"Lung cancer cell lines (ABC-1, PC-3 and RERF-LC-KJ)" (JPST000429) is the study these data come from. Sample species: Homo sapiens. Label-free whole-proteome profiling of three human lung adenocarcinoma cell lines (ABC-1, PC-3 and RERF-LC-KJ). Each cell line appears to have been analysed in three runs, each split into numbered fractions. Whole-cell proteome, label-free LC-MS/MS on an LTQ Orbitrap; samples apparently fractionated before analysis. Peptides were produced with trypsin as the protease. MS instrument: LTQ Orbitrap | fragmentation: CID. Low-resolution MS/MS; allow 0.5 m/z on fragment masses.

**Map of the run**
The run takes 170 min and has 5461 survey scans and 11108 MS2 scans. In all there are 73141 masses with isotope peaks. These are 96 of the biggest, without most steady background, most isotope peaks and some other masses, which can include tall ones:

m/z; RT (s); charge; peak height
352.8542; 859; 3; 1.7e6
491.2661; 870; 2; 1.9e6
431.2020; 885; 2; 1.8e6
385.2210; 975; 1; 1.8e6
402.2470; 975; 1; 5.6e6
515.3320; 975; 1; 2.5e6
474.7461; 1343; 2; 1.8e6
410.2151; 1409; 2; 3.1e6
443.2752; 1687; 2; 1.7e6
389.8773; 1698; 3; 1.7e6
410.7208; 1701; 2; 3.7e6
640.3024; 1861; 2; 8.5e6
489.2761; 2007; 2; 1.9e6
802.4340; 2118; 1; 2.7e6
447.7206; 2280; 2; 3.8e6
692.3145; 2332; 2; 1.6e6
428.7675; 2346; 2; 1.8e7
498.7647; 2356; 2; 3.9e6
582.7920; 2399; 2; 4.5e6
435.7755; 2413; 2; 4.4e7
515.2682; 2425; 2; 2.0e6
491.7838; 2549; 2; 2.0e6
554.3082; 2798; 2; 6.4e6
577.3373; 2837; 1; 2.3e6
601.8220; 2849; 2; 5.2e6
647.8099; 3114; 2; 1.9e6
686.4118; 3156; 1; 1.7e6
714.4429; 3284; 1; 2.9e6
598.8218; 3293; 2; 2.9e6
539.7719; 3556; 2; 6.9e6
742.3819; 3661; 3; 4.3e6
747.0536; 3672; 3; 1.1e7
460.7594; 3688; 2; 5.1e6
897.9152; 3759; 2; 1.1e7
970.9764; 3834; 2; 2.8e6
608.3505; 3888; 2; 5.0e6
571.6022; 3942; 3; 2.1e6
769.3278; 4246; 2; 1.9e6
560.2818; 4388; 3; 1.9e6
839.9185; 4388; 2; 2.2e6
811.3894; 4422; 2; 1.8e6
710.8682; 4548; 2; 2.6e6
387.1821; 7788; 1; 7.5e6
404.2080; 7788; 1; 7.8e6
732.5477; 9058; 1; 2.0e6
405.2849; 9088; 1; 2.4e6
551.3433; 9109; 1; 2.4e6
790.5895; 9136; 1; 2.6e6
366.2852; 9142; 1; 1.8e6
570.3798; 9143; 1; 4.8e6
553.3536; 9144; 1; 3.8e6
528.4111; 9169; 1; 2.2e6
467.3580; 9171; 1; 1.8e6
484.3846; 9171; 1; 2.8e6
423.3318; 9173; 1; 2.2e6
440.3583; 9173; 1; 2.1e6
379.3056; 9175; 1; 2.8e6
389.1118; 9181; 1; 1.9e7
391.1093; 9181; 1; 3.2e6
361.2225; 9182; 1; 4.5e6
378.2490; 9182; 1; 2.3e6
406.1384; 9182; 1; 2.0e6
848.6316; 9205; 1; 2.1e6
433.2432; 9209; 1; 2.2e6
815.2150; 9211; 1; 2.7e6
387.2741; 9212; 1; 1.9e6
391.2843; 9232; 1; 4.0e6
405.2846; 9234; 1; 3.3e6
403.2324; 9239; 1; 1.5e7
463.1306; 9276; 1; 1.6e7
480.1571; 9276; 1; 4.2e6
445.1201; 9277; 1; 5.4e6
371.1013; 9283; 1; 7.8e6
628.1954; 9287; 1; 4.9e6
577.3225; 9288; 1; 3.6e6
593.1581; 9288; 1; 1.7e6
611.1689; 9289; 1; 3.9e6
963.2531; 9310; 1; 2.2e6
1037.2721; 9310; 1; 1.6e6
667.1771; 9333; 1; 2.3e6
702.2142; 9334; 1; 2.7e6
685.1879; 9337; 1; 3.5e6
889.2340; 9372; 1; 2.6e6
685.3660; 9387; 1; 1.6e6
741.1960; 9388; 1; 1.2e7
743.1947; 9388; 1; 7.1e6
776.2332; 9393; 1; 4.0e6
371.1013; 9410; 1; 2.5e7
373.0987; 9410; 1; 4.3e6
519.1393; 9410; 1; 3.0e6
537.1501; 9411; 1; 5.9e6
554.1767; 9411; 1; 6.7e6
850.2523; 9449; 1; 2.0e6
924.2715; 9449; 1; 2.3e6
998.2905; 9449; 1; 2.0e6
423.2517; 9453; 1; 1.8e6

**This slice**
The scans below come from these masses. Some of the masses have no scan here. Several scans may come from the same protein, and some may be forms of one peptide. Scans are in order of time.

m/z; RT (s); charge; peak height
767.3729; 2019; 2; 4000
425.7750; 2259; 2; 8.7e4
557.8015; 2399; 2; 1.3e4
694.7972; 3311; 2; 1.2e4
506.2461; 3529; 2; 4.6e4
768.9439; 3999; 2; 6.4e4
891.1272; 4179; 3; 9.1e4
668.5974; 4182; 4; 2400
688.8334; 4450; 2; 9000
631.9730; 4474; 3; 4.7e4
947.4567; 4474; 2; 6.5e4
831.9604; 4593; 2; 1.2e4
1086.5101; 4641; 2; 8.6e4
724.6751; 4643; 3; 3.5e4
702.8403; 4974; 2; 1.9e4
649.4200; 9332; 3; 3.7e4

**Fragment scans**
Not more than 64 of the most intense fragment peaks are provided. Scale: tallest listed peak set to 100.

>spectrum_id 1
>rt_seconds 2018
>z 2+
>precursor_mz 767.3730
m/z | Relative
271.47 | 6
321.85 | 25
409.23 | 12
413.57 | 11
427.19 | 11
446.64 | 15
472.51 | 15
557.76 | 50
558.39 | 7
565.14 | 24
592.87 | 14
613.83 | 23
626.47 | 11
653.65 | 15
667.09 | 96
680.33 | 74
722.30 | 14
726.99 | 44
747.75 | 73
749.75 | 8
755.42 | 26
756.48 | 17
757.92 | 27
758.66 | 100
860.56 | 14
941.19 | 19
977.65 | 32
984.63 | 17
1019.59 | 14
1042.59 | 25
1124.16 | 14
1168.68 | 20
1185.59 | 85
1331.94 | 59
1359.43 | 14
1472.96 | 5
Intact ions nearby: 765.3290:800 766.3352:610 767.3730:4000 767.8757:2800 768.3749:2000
Peak identities: 680.33 y5 | 755.42 b7 | 758.66 p-18^2 | 977.65 y8 | 1168.68 b11-17 | 1185.59 b11 | 1359.43 b12
ID: GRVEDVVVSDEC[+71.0371]R
Certainty: high
From: Glucosamine 6-phosphate N-acetyltransferase (GNPNAT1, Q96EK6)

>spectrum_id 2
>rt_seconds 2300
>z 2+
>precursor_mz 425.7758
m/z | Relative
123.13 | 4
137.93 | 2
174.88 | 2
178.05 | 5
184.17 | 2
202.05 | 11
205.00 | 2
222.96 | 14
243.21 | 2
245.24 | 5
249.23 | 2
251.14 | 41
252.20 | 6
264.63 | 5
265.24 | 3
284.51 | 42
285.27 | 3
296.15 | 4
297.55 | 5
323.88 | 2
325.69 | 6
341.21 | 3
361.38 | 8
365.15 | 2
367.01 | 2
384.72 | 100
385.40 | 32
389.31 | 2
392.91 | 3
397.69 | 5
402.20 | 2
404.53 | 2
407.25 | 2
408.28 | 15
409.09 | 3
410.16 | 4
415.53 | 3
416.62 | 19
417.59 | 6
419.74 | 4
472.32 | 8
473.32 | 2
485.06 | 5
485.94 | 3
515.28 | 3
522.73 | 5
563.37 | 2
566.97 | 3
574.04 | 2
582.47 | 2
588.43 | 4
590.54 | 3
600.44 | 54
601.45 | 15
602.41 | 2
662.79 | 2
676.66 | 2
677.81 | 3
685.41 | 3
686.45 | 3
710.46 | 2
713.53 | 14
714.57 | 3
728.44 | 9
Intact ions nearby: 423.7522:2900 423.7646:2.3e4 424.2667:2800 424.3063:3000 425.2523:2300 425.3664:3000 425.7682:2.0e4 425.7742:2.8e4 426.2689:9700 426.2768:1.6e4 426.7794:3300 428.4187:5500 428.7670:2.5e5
Peak identities: no assignments
ID: not identified

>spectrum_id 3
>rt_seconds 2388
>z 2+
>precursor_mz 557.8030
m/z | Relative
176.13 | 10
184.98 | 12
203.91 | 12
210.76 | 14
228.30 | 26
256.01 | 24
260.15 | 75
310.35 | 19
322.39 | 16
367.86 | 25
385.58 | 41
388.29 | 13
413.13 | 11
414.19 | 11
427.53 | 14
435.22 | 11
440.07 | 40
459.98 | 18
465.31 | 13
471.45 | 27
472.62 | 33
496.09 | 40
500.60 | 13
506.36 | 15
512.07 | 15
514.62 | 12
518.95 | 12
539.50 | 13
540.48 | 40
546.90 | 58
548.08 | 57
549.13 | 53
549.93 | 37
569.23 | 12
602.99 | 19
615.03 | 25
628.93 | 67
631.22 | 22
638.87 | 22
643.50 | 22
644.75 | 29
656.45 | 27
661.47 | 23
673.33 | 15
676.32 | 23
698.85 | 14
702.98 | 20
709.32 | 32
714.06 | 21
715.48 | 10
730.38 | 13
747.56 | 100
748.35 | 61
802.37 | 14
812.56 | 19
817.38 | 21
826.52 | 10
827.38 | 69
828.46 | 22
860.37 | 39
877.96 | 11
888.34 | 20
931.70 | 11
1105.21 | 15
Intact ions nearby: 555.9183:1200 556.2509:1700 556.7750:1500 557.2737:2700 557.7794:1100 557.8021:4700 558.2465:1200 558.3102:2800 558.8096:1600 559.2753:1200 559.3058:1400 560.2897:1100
Peak identities: 260.15 a2 | 322.39 y7^2 | 471.45 y5 | 472.62 b4 | 643.50 y7 | 812.56 b8 | 827.38 y9 | 828.46 y9+i
ID: C[+71.0371]ILAGDPAVGK
Certainty: high
From: Intraflagellar transport protein 27 homolog (IFT27, Q9BW83)

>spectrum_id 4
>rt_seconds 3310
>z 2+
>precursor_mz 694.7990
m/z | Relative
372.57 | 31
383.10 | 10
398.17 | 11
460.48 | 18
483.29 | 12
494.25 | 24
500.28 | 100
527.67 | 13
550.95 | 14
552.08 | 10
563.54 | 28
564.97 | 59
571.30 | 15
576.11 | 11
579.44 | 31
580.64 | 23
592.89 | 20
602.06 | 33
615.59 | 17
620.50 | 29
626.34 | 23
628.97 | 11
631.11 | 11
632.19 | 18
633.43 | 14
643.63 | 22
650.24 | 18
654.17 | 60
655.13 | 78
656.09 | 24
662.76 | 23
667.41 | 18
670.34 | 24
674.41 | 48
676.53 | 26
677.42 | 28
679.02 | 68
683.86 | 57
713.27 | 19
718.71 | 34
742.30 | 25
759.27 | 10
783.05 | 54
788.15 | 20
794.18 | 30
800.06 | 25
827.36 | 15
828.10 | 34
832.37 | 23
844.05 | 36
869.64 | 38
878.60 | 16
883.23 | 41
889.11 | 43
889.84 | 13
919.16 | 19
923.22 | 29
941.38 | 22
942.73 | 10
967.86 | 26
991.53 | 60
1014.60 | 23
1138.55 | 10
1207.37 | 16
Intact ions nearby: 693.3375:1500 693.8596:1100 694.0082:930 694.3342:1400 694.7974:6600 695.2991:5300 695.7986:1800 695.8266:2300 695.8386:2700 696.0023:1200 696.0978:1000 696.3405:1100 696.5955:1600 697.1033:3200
Peak identities: 383.10 b4-18 | 398.17 y3 | 500.28 b5 | 632.19 y5 | 827.36 b8-17 | 889.11 y7 | 991.53 b9 | 1138.55 b10
ID: NATNVEQSFM[+15.9949]TM
Certainty: very high
From: Ras-related protein Rab-1A (RAB1A, P62820)

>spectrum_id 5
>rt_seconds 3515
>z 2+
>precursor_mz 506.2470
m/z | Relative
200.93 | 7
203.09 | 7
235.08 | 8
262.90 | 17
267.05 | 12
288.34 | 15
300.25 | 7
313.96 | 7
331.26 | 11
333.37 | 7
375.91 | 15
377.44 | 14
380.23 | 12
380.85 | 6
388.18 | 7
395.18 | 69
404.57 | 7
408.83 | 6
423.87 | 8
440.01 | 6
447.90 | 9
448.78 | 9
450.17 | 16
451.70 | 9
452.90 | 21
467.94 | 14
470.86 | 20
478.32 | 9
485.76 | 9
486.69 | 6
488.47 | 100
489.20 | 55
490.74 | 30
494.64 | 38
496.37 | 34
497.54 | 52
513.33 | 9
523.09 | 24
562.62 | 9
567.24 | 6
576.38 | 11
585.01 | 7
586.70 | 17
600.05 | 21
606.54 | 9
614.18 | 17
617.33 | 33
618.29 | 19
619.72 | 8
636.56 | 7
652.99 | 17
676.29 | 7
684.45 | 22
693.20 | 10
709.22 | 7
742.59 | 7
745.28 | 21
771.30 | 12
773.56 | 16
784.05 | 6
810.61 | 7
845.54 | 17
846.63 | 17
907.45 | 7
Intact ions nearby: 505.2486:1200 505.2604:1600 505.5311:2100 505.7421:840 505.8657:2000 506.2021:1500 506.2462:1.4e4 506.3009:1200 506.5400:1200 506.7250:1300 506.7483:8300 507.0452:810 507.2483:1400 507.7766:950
Peak identities: 235.08 a2 | 262.90 b2 | 267.05 y2 | 375.91 b3 | 395.18 y3 | 489.20 b4 | 497.54 p-18^2 | 523.09 y4 | 617.33 b5 | 745.28 b6
ID: DFLLQQTM[+15.9949]
Certainty: very high
From: Lactoylglutathione lyase (GLO1, Q04760)

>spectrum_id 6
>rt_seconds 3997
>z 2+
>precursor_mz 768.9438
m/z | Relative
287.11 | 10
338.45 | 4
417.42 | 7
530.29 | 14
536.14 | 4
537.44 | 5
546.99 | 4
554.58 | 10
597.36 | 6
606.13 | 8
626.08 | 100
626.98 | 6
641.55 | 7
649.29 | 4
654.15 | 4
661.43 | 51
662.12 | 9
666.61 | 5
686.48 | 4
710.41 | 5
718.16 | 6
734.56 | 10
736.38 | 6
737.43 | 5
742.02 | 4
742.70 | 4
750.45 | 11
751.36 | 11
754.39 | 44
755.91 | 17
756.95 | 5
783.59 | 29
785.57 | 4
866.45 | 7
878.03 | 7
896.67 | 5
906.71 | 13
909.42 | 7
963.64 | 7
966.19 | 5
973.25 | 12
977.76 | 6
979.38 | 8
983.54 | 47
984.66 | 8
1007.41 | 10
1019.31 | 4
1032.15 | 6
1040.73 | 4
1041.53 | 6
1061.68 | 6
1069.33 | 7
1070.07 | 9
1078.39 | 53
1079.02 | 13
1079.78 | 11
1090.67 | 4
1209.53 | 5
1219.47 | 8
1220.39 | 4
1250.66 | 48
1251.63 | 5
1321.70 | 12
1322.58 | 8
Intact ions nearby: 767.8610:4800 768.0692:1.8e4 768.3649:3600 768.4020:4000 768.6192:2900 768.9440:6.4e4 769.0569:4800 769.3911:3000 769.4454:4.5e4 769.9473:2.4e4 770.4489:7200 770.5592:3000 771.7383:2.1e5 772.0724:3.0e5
Peak identities: 287.11 b3 | 530.29 y5 | 626.08 y13^2 | 661.43 y14^2 | 686.48 y7 | 736.38 b8-18 | 754.39 b8 | 783.59 y8 | 983.54 y10 | 984.66 y10+i | 1007.41 b11 | 1250.66 y13 | 1251.63 y13+i | 1321.70 y14 | 1322.58 y14+i
ID: SQAPGISLPGVLVGNK
Certainty: very high
From: Intraflagellar transport protein 27 homolog (IFT27, Q9BW83)

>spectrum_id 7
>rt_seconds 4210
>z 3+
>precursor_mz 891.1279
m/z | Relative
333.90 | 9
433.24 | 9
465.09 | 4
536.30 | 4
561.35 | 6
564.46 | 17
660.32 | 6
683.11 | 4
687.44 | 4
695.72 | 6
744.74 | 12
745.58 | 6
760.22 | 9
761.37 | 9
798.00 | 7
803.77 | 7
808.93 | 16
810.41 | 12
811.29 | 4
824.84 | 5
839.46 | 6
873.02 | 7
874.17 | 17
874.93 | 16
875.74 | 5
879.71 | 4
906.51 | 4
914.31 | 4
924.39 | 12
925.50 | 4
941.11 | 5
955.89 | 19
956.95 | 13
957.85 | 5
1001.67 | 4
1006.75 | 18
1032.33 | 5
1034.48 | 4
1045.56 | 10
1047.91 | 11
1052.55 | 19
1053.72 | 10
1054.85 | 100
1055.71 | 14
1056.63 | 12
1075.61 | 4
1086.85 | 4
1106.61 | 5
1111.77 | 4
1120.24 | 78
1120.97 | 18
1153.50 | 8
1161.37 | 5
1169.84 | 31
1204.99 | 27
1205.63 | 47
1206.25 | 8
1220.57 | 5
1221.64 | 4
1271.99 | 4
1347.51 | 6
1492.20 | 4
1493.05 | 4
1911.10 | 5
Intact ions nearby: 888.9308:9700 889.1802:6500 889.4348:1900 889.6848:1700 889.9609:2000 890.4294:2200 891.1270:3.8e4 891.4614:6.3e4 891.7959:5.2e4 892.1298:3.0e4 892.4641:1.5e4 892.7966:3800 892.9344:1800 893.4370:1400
Peak identities: 433.24 b4 | 536.30 a5 | 561.35 y5 | 564.46 b5 | 660.32 y6 | 760.22 b14^2 | 761.37 y7 | 810.41 b15^2 | 874.17 b17^2 | 906.51 y8-18 | 924.39 y8 | 925.50 y8+i | 955.89 b18^2 | 1006.75 b19^2 | 1034.48 y10-18 | 1045.56 y20-18^2 | 1052.55 y10 | 1053.72 y10+i | 1054.85 y20^2 | 1106.61 b21^2 | 1120.24 y21^2 | 1153.50 y11 | 1169.84 y22^2 | 1204.99 y23^2 | 1220.57 b23^2 | 1911.10 b18
ID: YVAVMPPHIGDQPLTGAYTVTLDGR
Certainty: very high
From: Flavin reductase (NADPH) (BLVRB, P30043)

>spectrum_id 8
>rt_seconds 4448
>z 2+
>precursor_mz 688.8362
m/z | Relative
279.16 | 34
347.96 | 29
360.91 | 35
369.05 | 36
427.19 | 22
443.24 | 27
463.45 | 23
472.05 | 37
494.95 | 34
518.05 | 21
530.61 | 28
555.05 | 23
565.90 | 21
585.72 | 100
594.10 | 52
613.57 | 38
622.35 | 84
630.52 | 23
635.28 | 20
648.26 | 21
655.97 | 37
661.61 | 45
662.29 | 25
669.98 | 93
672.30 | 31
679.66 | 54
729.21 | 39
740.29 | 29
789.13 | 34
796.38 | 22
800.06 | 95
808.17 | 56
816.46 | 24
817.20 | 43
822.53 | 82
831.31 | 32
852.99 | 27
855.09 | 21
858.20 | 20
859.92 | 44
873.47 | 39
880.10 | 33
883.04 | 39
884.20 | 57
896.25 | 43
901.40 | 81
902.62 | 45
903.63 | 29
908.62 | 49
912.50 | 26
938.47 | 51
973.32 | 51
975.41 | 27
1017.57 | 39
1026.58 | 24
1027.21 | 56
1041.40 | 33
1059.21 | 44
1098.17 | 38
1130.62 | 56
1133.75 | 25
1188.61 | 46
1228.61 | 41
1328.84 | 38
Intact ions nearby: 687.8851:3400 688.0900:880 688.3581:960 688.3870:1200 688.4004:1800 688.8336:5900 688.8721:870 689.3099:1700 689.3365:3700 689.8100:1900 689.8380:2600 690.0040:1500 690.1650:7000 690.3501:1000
Peak identities: 347.96 b3 | 463.45 b4 | 472.05 y4 | 679.66 p-18^2
ID: FSLDEEAILPDQ
Certainty: low
From: 5'-3' exoribonuclease 2 (XRN2, Q9H0D6), if the peptide is right

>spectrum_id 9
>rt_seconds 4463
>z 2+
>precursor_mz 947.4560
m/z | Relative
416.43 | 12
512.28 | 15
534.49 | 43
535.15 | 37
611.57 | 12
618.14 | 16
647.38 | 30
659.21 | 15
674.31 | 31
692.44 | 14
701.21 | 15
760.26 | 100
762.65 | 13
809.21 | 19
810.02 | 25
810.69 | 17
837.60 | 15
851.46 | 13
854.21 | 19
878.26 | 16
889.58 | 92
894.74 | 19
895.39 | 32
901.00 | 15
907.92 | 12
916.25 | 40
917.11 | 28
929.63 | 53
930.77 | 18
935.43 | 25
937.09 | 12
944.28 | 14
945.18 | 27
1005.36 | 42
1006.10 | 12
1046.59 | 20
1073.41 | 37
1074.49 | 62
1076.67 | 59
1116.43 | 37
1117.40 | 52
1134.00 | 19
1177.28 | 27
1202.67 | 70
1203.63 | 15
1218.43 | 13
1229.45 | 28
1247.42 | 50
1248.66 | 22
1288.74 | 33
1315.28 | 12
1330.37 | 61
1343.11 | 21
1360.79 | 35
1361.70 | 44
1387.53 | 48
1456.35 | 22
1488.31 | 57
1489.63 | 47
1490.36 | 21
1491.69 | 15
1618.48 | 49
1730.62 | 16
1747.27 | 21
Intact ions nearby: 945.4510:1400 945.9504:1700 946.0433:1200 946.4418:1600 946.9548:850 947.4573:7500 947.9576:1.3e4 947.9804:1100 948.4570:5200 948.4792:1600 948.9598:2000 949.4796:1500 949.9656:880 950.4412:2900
Peak identities: 647.38 y5 | 674.31 b6-18 | 760.26 y6 | 809.21 y14^2 | 889.58 y7 | 916.25 b8-18 | 917.11 b8-18+i | 1005.36 b9 | 1073.41 y9 | 1116.43 b10-18 | 1202.67 y10 | 1203.63 y10+i | 1229.45 b11-18 | 1247.42 b11 | 1330.37 y11 | 1360.79 b12 | 1387.53 y12 | 1488.31 y13 | 1489.63 b13 | 1618.48 b14 | 1730.62 b15-17
ID: FEETGQELAELLEEEK
Certainty: very high
From: ADP-ribosylation factor-like protein 3 (ARL3, P36405)

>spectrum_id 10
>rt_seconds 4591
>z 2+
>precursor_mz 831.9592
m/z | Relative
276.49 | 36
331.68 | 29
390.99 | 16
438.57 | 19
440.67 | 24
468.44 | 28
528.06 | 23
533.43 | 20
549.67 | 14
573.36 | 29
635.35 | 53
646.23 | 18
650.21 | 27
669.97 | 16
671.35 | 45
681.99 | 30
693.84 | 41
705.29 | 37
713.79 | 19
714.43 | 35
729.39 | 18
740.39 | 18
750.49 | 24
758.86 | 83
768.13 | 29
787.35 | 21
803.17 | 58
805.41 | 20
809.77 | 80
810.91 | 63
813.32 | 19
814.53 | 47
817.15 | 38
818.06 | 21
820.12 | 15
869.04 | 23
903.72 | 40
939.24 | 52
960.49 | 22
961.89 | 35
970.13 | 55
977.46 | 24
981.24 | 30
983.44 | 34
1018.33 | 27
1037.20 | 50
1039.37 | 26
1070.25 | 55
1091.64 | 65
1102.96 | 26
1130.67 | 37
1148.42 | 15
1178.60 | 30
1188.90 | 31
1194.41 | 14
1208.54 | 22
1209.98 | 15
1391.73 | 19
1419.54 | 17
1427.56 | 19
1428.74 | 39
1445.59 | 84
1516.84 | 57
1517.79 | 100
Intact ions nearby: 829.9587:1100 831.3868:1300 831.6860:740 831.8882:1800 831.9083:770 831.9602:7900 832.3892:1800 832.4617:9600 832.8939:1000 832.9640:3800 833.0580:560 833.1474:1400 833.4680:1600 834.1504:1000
Peak identities: 533.43 y5 | 573.36 b6 | 646.23 y6 | 787.35 y8-17 | 960.49 b10 | 1130.67 b12 | 1516.84 b16
ID: IAIFGATGQTGLTTLAQ
Certainty: moderate
From: Flavin reductase (NADPH) (BLVRB, P30043), if the peptide is right

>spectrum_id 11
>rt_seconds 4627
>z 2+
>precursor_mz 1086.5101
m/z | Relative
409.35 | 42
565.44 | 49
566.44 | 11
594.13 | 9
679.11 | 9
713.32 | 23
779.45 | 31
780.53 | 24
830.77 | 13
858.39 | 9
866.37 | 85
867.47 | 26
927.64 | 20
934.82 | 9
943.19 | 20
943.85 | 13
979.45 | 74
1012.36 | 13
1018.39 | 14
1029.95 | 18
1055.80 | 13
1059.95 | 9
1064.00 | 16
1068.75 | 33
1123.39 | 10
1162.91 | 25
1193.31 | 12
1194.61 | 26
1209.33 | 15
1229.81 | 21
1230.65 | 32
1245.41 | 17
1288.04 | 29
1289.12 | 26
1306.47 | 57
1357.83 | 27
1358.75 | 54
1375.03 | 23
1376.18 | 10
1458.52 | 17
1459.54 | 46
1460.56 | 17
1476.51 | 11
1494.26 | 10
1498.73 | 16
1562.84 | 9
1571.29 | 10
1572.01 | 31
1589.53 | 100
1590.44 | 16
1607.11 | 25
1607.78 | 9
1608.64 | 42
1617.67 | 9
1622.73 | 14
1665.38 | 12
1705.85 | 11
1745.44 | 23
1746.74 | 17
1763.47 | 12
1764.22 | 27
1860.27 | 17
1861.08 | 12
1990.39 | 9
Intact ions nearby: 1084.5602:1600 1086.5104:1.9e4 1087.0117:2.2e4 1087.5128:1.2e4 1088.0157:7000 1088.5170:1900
Peak identities: 409.35 y3 | 565.44 y5 | 566.44 y5+i | 713.32 b6 | 779.45 y7 | 866.37 y8 | 867.47 y8+i | 943.19 b8 | 979.45 y9 | 1012.36 b9-18 | 1193.31 b10 | 1229.81 y11 | 1306.47 b11 | 1358.75 y12 | 1459.54 y13 | 1460.56 y13+i | 1476.51 b13-18 | 1607.78 b14 | 1622.73 y14 | 1705.85 y15-18
ID: FADDTYTESYISTIGVDFK
Certainty: very high
From: Ras-related protein Rab-1A (RAB1A, P62820) (or a close relative)

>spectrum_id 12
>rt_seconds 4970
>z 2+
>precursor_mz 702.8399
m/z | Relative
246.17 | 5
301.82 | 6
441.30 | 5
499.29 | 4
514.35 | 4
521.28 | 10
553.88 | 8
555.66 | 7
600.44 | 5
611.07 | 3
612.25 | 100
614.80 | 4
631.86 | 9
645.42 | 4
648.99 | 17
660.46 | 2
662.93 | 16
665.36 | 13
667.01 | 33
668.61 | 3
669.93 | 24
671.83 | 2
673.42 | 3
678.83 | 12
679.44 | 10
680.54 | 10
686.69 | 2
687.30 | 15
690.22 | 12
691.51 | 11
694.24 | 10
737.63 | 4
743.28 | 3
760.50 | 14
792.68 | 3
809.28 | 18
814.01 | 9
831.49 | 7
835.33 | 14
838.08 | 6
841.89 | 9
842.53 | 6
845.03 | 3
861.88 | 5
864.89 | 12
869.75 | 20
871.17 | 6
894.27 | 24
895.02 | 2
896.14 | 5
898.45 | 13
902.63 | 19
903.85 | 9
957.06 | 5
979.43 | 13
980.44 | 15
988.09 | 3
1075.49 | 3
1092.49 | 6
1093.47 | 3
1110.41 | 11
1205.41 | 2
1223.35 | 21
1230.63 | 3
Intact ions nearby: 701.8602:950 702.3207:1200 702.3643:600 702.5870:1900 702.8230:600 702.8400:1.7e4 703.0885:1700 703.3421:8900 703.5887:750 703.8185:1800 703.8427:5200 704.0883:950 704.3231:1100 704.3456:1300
Peak identities: 521.28 y4 | 979.43 b8-18 | 980.44 y8 | 1092.49 b9-18 | 1110.41 b9 | 1205.41 b10-18 | 1223.35 b10
ID: NYFENTDILIY
Certainty: high
From: ADP-ribosylation factor-like protein 3 (ARL3, P36405)

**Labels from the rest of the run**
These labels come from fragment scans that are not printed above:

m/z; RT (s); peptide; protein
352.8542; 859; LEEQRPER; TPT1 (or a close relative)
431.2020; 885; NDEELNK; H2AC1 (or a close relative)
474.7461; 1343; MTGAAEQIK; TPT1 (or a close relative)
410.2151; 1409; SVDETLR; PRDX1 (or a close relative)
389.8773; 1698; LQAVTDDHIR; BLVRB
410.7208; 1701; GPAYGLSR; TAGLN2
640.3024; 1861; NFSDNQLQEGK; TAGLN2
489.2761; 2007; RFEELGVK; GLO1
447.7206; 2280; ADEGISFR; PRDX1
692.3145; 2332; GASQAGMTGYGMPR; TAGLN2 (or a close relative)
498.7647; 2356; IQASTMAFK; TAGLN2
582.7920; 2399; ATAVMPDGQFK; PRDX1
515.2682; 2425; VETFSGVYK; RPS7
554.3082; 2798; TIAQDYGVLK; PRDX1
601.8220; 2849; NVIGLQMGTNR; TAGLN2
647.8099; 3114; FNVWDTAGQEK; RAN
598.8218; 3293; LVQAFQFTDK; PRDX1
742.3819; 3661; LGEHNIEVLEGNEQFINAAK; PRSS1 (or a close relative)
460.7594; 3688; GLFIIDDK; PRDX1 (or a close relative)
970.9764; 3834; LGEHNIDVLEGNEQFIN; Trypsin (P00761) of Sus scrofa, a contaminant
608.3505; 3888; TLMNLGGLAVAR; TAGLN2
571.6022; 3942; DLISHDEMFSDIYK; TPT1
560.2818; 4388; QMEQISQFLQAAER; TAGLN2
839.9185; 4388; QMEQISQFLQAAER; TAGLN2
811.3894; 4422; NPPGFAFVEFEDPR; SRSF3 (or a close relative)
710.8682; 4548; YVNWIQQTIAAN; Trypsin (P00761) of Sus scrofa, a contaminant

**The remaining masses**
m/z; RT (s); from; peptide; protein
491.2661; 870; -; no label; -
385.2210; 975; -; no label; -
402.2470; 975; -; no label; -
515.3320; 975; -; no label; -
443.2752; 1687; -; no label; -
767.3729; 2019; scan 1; GRVEDVVVSDEC[+71.0371]R; GNPNAT1
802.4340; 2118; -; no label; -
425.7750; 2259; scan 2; no label; -
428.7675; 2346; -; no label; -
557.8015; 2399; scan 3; C[+71.0371]ILAGDPAVGK; IFT27
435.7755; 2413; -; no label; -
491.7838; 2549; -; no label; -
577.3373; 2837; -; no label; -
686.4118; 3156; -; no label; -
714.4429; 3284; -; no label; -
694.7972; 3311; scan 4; NATNVEQSFM[+15.9949]TM; RAB1A
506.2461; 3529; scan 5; DFLLQQTM[+15.9949]; GLO1
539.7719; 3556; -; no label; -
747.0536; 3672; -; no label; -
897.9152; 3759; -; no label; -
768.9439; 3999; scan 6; SQAPGISLPGVLVGNK; IFT27
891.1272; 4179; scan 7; YVAVMPPHIGDQPLTGAYTVTLDGR; BLVRB
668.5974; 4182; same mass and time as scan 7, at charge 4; YVAVMPPHIGDQPLTGAYTVTLDGR; BLVRB
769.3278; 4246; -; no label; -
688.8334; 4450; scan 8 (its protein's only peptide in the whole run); FSLDEEAILPDQ (only a guess); XRN2, if the peptide is right (rests on one peptide)
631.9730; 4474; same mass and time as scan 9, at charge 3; FEETGQELAELLEEEK; ARL3
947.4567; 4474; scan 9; FEETGQELAELLEEEK; ARL3
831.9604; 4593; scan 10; IAIFGATGQTGLTTLAQ (uncertain); BLVRB, if the peptide is right
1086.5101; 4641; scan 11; FADDTYTESYISTIGVDFK; RAB1A (or a close relative)
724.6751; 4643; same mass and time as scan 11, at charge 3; FADDTYTESYISTIGVDFK; RAB1A (or a close relative)
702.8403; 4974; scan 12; NYFENTDILIY; ARL3
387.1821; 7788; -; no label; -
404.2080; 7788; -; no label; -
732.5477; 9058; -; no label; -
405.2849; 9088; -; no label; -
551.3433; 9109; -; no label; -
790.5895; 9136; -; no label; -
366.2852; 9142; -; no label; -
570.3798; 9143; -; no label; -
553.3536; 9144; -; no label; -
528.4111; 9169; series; probably a PEG-type polymer or detergent, in a series with steps of C2H4O; -
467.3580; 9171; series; probably a PEG-type polymer or detergent, in a series with steps of C2H4O; -
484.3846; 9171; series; probably a PEG-type polymer or detergent, in a series with steps of C2H4O; -
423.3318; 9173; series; probably a PEG-type polymer or detergent, in a series with steps of C2H4O; -
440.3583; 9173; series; probably a PEG-type polymer or detergent, in a series with steps of C2H4O; -
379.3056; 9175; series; probably a PEG-type polymer or detergent, in a series with steps of C2H4O; -
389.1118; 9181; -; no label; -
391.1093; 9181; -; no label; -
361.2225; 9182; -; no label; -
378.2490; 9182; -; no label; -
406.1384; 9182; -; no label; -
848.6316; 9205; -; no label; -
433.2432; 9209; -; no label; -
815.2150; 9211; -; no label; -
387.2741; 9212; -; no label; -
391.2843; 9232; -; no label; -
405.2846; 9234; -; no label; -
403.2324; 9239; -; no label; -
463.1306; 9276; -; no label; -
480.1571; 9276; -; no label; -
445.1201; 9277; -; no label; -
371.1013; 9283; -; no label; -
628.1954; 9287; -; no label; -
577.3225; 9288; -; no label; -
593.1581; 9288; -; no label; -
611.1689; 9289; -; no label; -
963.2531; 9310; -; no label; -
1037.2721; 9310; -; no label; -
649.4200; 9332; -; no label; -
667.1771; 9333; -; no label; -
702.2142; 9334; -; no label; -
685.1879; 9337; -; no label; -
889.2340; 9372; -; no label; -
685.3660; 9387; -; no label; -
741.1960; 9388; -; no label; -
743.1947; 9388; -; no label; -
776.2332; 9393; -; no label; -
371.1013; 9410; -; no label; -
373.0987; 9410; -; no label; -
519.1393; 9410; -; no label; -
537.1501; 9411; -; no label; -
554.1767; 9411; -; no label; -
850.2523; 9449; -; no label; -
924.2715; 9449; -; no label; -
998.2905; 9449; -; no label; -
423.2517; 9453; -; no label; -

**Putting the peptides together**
- Scans 3 and 6: 2 peptides of Intraflagellar transport protein 27 homolog (IFT27, Q9BW83). These scans cover residues 8-18 and 109-124 of its 186 residues.
- Scans 4 and 11: 2 peptides of Ras-related protein Rab-1A (RAB1A, P62820). These scans cover residues 31-49 and 157-168 of its 205 residues. 1 of the peptides could also come from a close relative.
- Scans 9 and 12: 2 peptides of ADP-ribosylation factor-like protein 3 (ARL3, P36405). These scans cover residues 80-90 and 100-115 of its 182 residues.